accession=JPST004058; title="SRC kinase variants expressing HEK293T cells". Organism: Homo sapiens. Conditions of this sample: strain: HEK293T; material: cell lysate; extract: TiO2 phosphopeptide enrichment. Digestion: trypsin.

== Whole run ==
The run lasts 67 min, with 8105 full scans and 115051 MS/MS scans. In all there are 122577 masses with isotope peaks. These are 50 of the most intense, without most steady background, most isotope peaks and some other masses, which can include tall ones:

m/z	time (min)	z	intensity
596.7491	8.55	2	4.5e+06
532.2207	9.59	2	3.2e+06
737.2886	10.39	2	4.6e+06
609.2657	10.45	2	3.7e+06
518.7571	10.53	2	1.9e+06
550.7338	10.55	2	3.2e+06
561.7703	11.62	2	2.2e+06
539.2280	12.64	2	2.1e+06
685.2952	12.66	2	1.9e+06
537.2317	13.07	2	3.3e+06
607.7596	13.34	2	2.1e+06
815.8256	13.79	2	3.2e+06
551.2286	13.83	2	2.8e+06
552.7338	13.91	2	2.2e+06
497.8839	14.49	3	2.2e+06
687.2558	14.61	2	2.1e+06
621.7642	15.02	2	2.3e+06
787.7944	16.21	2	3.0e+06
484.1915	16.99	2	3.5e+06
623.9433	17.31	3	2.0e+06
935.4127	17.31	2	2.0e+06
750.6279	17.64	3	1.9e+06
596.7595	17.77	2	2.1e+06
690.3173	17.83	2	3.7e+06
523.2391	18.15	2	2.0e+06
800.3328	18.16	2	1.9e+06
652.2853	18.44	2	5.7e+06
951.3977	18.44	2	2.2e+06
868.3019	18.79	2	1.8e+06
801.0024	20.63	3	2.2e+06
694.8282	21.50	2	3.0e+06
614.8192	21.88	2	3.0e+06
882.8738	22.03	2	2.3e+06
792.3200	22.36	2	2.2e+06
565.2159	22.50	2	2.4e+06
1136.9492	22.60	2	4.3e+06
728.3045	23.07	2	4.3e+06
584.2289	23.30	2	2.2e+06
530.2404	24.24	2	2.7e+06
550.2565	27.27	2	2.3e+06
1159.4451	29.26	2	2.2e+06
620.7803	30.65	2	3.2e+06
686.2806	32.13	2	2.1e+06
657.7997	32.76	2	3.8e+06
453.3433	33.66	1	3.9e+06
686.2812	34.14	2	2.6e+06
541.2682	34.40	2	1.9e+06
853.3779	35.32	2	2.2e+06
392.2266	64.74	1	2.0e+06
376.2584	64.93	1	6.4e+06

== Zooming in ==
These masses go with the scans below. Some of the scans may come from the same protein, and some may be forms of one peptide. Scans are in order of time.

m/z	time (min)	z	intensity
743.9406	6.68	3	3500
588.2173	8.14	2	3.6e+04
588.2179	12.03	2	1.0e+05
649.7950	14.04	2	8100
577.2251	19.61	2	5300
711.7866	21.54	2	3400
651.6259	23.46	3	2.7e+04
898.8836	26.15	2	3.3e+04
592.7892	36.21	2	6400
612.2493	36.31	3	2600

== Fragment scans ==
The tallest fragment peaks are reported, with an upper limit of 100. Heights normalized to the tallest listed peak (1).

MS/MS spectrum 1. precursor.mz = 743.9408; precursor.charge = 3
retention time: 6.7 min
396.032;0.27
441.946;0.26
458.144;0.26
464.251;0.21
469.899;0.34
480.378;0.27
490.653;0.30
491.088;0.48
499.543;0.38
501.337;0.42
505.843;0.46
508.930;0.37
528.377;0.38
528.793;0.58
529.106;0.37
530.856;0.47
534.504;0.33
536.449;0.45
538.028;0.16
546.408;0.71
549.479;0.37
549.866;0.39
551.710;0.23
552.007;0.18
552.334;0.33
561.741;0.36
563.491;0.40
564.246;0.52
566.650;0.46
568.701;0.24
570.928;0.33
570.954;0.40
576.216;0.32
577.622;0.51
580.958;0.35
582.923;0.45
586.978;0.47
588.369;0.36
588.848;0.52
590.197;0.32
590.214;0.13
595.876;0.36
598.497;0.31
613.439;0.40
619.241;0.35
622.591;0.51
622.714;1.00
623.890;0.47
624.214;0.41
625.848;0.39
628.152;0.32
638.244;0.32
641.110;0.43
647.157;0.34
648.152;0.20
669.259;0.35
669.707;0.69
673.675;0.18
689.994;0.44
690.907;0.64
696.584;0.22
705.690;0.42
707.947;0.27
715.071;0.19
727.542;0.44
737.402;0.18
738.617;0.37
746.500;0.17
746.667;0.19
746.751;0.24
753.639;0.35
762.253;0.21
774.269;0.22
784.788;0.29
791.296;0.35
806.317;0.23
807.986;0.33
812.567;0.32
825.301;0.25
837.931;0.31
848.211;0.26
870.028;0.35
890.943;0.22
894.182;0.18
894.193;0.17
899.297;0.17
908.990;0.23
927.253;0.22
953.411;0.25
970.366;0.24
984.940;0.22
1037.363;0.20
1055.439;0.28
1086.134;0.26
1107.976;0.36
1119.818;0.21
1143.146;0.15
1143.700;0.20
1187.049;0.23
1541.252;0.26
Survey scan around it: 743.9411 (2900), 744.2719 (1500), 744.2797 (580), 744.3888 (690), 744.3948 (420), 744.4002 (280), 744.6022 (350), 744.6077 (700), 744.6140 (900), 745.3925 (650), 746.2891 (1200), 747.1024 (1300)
What each peak is: 762.253 [y6], 899.297 [y7 +H], 622.714 [y10^2 +SEE], 1037.363 [y17^2], 458.144 [y3-17]
Potential peptides:
- RQDNQNDDSEEHDDGGY[Phospho]R | 0.60
From: tRNA:m(4)X modification enzyme TRM13 homolog (TRMT13, Q9NUP7), if the peptide is right

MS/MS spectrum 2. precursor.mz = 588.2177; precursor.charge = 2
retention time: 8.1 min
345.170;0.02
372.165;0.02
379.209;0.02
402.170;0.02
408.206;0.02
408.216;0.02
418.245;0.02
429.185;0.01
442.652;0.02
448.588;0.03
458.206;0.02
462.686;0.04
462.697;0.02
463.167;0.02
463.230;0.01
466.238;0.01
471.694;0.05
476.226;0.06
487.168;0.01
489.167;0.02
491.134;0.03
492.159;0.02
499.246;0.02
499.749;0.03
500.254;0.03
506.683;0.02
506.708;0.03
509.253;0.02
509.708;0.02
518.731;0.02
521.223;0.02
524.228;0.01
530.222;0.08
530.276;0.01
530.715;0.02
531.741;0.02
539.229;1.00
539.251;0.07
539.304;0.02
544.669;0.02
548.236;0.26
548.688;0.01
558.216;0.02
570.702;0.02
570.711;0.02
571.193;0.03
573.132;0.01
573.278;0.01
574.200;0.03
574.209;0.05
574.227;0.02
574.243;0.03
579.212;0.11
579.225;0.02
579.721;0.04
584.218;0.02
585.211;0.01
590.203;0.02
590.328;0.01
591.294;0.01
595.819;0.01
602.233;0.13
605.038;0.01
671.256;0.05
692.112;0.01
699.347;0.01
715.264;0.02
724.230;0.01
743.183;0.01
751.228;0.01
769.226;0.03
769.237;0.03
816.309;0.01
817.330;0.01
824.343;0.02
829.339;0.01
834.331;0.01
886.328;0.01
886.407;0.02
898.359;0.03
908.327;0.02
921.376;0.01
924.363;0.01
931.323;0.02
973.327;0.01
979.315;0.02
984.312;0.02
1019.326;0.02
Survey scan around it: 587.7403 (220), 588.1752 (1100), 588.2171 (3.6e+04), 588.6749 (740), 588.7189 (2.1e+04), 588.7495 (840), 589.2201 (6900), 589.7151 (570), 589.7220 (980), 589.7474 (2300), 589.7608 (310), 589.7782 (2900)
What each peak is: 602.233 [y4], 769.237 [y5 +S[Phospho]], 463.167 [y6^2 +R], 506.683 [y7^2 +S], 574.200 [b4], 671.256 [b5 +P], 487.168 [y3-18], 584.218 [y4-18], 585.211 [y4-17], 751.228 [y5-18], 476.226 [b4-98], 573.278 [b5-98], 816.309 [b6-98], 492.159 [b7-18^2], 379.209 [a3], 539.229 [precursor-98^2], 579.212 [precursor-18^2]
Potential peptides:
- YSRS[Phospho]PY[Phospho]SR | 0.90
From: Serine/arginine-rich splicing factor 8 (SRSF8, Q9BRL6)

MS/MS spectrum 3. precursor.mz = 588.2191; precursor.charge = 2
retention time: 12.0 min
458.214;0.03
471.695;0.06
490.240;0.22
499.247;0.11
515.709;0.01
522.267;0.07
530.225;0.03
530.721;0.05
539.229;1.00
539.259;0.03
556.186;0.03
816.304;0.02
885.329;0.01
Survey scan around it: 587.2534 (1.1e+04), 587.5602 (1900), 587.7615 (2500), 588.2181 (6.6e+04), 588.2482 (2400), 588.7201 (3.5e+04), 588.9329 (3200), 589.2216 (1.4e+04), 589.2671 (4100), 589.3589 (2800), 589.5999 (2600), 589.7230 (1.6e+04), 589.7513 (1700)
What each peak is: 522.267 [y4], 556.186 [b4-98], 816.304 [b6-98], 539.229 [precursor-98^2]
Potential peptides:
- Y[Phospho]SRS[Phospho]PYSR | 0.50
- YS[Phospho]RS[Phospho]PYSR | 0.25
- Y[Phospho]S[Phospho]RSPYSR | 0.10
From: Serine/arginine-rich splicing factor 8 (SRSF8, Q9BRL6)

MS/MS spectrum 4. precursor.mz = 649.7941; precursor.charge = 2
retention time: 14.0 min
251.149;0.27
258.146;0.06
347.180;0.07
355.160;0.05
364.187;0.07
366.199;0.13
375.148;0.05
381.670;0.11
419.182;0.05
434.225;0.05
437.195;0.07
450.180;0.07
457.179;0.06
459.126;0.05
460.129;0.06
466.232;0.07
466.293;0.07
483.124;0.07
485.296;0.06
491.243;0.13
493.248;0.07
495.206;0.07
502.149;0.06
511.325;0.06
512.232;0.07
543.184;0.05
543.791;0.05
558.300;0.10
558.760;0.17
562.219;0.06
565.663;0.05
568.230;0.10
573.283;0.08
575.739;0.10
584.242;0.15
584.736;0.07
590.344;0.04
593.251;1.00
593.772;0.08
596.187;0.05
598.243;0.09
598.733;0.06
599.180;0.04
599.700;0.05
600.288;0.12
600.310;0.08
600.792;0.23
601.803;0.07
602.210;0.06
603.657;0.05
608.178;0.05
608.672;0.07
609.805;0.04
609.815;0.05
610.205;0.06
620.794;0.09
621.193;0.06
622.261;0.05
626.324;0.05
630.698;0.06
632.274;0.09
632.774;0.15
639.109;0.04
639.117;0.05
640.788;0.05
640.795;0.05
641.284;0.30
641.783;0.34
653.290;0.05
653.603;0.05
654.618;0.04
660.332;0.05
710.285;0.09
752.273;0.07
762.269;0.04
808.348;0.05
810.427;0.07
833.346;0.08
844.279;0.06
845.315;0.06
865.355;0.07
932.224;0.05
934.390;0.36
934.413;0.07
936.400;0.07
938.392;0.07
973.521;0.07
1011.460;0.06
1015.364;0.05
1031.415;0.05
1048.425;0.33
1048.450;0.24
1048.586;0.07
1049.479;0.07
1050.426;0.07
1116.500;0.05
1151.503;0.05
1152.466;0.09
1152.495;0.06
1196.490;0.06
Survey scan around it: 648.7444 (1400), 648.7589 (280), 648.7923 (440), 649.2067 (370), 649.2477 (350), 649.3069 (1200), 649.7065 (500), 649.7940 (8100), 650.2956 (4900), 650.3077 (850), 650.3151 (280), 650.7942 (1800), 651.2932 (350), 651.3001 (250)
What each peak is: 434.225 [y4], 491.243 [y5 +G], 833.346 [y7 +Y[Phospho]V], 934.390 [y8 +T], 1048.425 [y9 +N], 593.251 [y10^2 +H], 251.149 [b2 +LH], 466.232 [b4 +NT], 808.348 [b6 +Y[Phospho]V], 865.355 [b7 +G], 936.400 [b8 +A], 1152.466 [b10 +SE], 258.146 [y2-18], 573.283 [y6-17], 1031.415 [y9-17], 584.242 [y10-18^2], 584.736 [y10-17^2], 347.180 [b3-18], 568.230 [b10-17^2], 600.792 [precursor-98^2], 640.788 [precursor-18^2], 641.284 [precursor-17^2], 459.126 [internal NTY[Phospho]], 596.187 [internal HNTY[Phospho]], 641.783 [precursor-17^2+i]
Potential peptides:
- LHNTY[Phospho]VGASEK | 0.99
From: Tyrosine-protein phosphatase non-receptor type 13 (PTPN13, Q12923)

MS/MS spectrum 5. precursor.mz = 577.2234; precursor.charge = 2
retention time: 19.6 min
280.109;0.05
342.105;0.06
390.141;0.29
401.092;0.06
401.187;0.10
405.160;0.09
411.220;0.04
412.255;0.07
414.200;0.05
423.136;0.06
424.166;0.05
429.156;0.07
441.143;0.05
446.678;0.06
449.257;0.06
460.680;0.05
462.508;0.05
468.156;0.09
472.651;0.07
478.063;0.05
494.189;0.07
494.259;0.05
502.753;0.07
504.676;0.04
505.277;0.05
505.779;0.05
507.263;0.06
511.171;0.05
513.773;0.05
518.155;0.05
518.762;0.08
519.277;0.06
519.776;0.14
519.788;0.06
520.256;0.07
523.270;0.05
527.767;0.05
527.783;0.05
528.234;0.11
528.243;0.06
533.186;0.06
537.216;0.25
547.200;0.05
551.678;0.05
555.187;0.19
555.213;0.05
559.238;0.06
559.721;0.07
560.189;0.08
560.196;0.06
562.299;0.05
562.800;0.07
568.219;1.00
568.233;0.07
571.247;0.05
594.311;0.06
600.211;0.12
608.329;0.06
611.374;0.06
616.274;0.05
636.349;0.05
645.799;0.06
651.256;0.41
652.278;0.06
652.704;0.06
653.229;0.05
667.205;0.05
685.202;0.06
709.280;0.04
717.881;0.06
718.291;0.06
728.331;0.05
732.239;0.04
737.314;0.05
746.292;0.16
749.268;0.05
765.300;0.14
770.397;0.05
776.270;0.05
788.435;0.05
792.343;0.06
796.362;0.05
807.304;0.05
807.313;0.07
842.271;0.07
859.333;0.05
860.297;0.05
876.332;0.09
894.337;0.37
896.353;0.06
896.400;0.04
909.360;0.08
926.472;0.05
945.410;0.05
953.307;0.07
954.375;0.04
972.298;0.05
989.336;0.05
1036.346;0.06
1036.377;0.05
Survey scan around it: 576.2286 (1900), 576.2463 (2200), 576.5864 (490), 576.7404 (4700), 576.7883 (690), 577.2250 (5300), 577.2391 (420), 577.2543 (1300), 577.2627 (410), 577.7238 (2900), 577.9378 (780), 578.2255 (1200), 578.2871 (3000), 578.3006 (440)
What each peak is: 390.141 [y2 +Y[Phospho]K], 537.216 [y3 +F], 651.256 [y4 +N], 765.300 [y5 +N], 894.337 [y6 +E], 876.332 [y6-18], 504.676 [y7-17^2], 600.211 [b5-17], 746.292 [b6-18], 989.336 [b7-18], 528.234 [precursor-98^2], 568.219 [precursor-18^2]
Potential peptides:
- QMENNFY[Phospho]K | 0.99
From: DNA excision repair protein ERCC-6 (ERCC6, Q03468)

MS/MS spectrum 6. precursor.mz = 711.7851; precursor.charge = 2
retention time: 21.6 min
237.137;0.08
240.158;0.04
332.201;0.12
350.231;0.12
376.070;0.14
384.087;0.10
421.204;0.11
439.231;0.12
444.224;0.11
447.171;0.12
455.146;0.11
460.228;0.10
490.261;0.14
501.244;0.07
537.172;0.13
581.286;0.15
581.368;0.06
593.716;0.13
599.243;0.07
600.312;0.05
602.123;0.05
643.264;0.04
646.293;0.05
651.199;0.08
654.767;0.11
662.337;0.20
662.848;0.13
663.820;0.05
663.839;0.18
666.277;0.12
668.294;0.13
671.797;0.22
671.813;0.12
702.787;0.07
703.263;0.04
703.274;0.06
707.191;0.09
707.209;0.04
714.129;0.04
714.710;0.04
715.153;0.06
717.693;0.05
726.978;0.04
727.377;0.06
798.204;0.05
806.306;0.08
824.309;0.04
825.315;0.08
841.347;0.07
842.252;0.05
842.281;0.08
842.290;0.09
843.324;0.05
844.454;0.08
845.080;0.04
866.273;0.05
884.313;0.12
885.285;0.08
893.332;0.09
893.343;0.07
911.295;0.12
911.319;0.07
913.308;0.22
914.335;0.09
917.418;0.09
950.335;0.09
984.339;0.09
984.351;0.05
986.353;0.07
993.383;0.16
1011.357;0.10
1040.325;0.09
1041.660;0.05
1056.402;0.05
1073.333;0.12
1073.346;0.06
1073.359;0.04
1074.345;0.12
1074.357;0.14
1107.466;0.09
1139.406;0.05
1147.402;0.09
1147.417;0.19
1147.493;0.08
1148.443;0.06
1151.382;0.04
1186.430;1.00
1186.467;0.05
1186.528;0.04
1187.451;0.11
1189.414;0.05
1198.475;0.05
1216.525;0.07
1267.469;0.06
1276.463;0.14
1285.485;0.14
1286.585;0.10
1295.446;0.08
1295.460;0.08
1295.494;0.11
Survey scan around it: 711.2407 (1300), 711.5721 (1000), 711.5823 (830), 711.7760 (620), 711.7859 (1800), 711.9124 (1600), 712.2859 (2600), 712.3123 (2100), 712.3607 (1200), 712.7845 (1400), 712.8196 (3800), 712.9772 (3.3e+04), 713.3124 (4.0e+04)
What each peak is: 599.243 [y4], 842.281 [y5 +Y[Phospho]], 913.308 [y6 +A], 1073.346 [y7 +C[Carbamidomethyl]], 537.172 [y7^2], 1186.430 [y8 +L], 593.716 [y8^2], 1285.485 [y9 +V], 643.264 [y9^2], 237.137 [b2 +HV], 581.286 [b5 +LC[Carbamidomethyl]A], 824.309 [b6 +Y[Phospho]], 984.351 [b7 +C[Carbamidomethyl]], 1147.417 [b8 +Y], 1276.463 [b9 +E], 421.204 [y3-18], 1267.469 [y9-18], 806.306 [b6-18], 702.787 [precursor-18^2], 703.274 [precursor-17^2], 444.224 [internal VLC[Carbamidomethyl]A]
Potential peptides:
- HVLC[Carbamidomethyl]AY[Phospho]C[Carbamidomethyl]YEK | 0.98
From: Large ribosomal subunit protein bL32m (MRPL32, Q9BYC8)

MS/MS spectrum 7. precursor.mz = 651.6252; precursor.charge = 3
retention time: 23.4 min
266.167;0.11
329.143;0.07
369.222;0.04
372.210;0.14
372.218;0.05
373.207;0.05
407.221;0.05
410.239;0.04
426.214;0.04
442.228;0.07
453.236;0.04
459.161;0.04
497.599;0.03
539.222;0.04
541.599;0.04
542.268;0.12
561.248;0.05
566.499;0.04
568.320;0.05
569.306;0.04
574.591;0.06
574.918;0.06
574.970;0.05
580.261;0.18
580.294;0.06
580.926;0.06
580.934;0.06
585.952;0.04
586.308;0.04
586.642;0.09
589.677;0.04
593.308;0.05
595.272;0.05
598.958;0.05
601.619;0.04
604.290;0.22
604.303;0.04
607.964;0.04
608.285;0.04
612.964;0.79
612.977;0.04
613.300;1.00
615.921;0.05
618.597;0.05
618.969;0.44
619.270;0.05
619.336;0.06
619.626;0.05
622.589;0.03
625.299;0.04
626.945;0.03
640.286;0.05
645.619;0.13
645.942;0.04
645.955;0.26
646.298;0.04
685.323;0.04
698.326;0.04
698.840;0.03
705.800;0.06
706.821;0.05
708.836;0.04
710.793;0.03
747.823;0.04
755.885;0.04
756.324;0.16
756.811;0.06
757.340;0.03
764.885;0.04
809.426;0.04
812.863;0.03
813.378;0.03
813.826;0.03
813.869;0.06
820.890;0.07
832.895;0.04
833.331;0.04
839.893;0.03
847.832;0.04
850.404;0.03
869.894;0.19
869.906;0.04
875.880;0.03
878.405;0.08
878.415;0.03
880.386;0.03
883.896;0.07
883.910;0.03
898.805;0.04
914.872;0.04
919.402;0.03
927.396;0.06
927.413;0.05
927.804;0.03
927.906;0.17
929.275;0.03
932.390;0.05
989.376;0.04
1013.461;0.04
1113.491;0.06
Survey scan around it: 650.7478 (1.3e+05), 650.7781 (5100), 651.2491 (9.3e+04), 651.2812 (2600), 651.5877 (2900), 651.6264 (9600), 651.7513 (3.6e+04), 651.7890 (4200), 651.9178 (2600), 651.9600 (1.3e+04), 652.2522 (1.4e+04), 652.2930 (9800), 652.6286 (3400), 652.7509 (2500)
What each peak is: 266.167 [y4^2], 372.210 [y6^2 +PD], 705.800 [y10^2], 756.324 [y11^2 +T], 812.863 [y12^2 +L], 869.894 [y13^2 +N], 580.261 [y13^3], 927.396 [y14^2 +D], 618.597 [y14^3], 329.143 [b3 +VDN], 442.228 [b4 +L], 820.890 [y13-98^2], 878.415 [y14-98^2], 618.969 [precursor-98^3], 645.619 [precursor-18^3], 645.955 [precursor-17^3]
Potential peptides:
- VDNLTY[Phospho]RTS[Phospho]PDSLRR | 0.75
- VDNLTY[Phospho]RT[Phospho]SPDSLRR | 0.15
- VDNLTYRT[Phospho]S[Phospho]PDSLRR | 0.05
From: Serine/arginine-rich splicing factor 8 (SRSF8, Q9BRL6)

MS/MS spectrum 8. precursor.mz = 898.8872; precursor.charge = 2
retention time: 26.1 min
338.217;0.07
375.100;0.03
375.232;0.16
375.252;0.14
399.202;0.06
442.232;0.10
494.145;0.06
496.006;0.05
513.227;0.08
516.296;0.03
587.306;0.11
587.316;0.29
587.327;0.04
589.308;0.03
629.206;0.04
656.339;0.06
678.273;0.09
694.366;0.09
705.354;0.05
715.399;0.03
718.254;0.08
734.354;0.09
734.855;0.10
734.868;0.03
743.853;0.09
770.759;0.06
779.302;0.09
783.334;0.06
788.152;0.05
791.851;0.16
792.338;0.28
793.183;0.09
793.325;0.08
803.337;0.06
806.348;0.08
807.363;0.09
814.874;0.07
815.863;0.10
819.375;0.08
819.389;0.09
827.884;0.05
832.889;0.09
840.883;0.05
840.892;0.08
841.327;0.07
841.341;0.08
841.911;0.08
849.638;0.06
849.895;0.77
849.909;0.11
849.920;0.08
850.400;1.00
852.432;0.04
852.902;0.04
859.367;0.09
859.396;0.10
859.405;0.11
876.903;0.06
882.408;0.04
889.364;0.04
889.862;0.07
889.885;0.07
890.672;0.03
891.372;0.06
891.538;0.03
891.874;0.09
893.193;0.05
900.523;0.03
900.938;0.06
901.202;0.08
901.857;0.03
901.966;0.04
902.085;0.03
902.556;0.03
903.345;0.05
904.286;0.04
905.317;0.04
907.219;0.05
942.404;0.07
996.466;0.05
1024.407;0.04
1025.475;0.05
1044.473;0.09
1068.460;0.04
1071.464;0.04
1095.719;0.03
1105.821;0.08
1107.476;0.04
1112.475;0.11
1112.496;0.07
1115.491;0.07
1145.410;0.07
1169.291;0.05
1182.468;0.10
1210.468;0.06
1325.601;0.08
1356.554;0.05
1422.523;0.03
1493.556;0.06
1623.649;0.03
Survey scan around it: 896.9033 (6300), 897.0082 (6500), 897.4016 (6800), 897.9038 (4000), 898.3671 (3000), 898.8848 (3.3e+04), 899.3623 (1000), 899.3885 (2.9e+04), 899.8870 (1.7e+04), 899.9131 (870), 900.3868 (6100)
What each peak is: 375.232 [y3 +SLR], 587.316 [y5 +PD], 678.273 [y10^2], 791.851 [y12^2 +NL], 442.232 [b4], 942.404 [b7 +TY[Phospho]R], 1210.468 [b9 +TS[Phospho]], 1422.523 [b11 +PD], 656.339 [y6-98], 783.334 [y12-17^2], 513.227 [b8-18^2], 1112.475 [b9-98], 1182.468 [a9], 849.895 [precursor-98^2], 889.885 [precursor-18^2], 850.400 [precursor-98^2+i]
Potential peptides:
- VDNLTY[Phospho]RTS[Phospho]PDSLR | 0.75
- VDNLT[Phospho]YRTS[Phospho]PDSLR | 0.10
From: Serine/arginine-rich splicing factor 8 (SRSF8, Q9BRL6)

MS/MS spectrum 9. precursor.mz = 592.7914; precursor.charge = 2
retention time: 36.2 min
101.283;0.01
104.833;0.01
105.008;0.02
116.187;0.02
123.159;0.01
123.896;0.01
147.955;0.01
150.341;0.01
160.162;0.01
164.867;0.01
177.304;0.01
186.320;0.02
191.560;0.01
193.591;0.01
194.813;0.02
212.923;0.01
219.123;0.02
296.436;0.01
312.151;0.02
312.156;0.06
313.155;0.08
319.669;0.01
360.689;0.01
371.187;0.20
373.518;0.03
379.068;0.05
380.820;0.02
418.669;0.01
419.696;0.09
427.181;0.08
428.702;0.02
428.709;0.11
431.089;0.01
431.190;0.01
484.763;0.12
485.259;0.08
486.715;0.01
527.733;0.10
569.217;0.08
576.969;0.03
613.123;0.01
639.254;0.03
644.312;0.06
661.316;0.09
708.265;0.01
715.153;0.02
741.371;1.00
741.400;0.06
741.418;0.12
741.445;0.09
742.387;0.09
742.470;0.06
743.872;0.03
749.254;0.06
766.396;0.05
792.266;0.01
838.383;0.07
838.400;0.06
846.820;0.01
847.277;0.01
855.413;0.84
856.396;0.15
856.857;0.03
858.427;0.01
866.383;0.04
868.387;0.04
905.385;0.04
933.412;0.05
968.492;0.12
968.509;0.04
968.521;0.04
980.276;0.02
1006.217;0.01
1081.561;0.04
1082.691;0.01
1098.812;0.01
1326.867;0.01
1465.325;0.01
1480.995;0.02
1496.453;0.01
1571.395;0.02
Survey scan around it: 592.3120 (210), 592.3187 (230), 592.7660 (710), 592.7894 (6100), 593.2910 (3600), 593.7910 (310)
What each peak is: 644.312 [y4], 741.371 [y5 +P], 371.187 [y5^2], 855.413 [y6 +N], 968.492 [y7 +I], 838.383 [y6-17], 419.696 [y6-17^2], 312.156 [b3-18], 427.181 [b4-17]
Potential peptides:
- DTINPY[Phospho]LLR | 0.98
From: DNA excision repair protein ERCC-6 (ERCC6, Q03468)

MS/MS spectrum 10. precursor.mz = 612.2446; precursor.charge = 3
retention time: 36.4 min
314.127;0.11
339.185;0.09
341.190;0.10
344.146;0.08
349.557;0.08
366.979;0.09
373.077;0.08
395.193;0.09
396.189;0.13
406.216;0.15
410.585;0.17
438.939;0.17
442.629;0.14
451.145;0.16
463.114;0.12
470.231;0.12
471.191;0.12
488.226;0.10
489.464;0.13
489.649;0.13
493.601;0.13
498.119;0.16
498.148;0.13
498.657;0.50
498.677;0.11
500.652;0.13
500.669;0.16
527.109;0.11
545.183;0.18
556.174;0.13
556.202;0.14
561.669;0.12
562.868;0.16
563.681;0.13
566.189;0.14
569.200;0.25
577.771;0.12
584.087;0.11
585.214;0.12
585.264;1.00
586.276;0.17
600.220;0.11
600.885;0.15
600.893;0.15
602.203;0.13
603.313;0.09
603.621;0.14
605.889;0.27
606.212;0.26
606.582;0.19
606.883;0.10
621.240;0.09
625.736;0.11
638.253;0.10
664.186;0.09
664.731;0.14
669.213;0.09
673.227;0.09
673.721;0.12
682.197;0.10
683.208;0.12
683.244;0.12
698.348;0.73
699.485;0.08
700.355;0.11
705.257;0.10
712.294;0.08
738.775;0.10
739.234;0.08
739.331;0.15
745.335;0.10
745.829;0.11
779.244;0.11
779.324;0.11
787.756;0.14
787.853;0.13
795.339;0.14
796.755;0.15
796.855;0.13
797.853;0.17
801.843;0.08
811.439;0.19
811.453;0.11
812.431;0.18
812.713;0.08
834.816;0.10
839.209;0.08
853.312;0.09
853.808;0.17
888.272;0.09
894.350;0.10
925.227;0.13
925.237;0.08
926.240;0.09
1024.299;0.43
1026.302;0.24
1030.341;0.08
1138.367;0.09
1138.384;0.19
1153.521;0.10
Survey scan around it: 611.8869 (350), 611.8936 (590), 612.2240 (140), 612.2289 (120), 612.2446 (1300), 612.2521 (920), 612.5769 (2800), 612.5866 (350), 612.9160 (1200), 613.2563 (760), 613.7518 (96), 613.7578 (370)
What each peak is: 341.190 [y3 +GHK], 470.231 [y4 +E], 585.264 [y5 +D], 698.348 [y6 +L], 811.439 [y7 +I], 406.216 [y7^2], 1153.521 [y9 +Y[Phospho]V], 682.197 [b4], 925.227 [b5 +Y[Phospho]], 463.114 [b5^2], 1024.299 [b6 +V], 569.200 [b7^2 +I], 625.736 [b8^2 +L], 683.244 [b9^2 +D], 664.186 [b4-18], 738.775 [b10-18^2], 606.582 [precursor-17^3]
Potential peptides:
- Y[Phospho]DWHY[Phospho]VILDEGHK | 0.99
From: DNA excision repair protein ERCC-6 (ERCC6, Q03468)

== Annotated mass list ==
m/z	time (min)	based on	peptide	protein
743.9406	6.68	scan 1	RQDNQNDDSEEHDDGGY[Phospho]R (uncertain)	TRMT13, if the peptide is right
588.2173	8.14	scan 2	YSRS[Phospho]PY[Phospho]SR	SRSF8
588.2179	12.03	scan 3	Y[Phospho]SRS[Phospho]PYSR (site uncertain)	SRSF8
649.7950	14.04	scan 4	LHNTY[Phospho]VGASEK	PTPN13
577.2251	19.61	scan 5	QMENNFY[Phospho]K	ERCC6
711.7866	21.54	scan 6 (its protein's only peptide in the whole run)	HVLC[Carbamidomethyl]AY[Phospho]C[Carbamidomethyl]YEK	MRPL32 (rests on one peptide)
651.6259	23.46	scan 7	VDNLTY[Phospho]RTS[Phospho]PDSLRR (site uncertain)	SRSF8
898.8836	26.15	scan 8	VDNLTY[Phospho]RTS[Phospho]PDSLR (site uncertain)	SRSF8
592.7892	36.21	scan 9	DTINPY[Phospho]LLR	ERCC6
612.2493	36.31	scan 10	Y[Phospho]DWHY[Phospho]VILDEGHK	ERCC6

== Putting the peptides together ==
- Scans 2, 3, 7 and 8: 3 peptides of Serine/arginine-rich splicing factor 8 (SRSF8, Q9BRL6). These scans cover residues 18-32 and 155-162 of its 282 residues.
- Scans 5, 9 and 10: 3 peptides of DNA excision repair protein ERCC-6 (ERCC6, Q03468). These scans cover residues 638-650, 736-744 and 1173-1180 of its 1493 residues.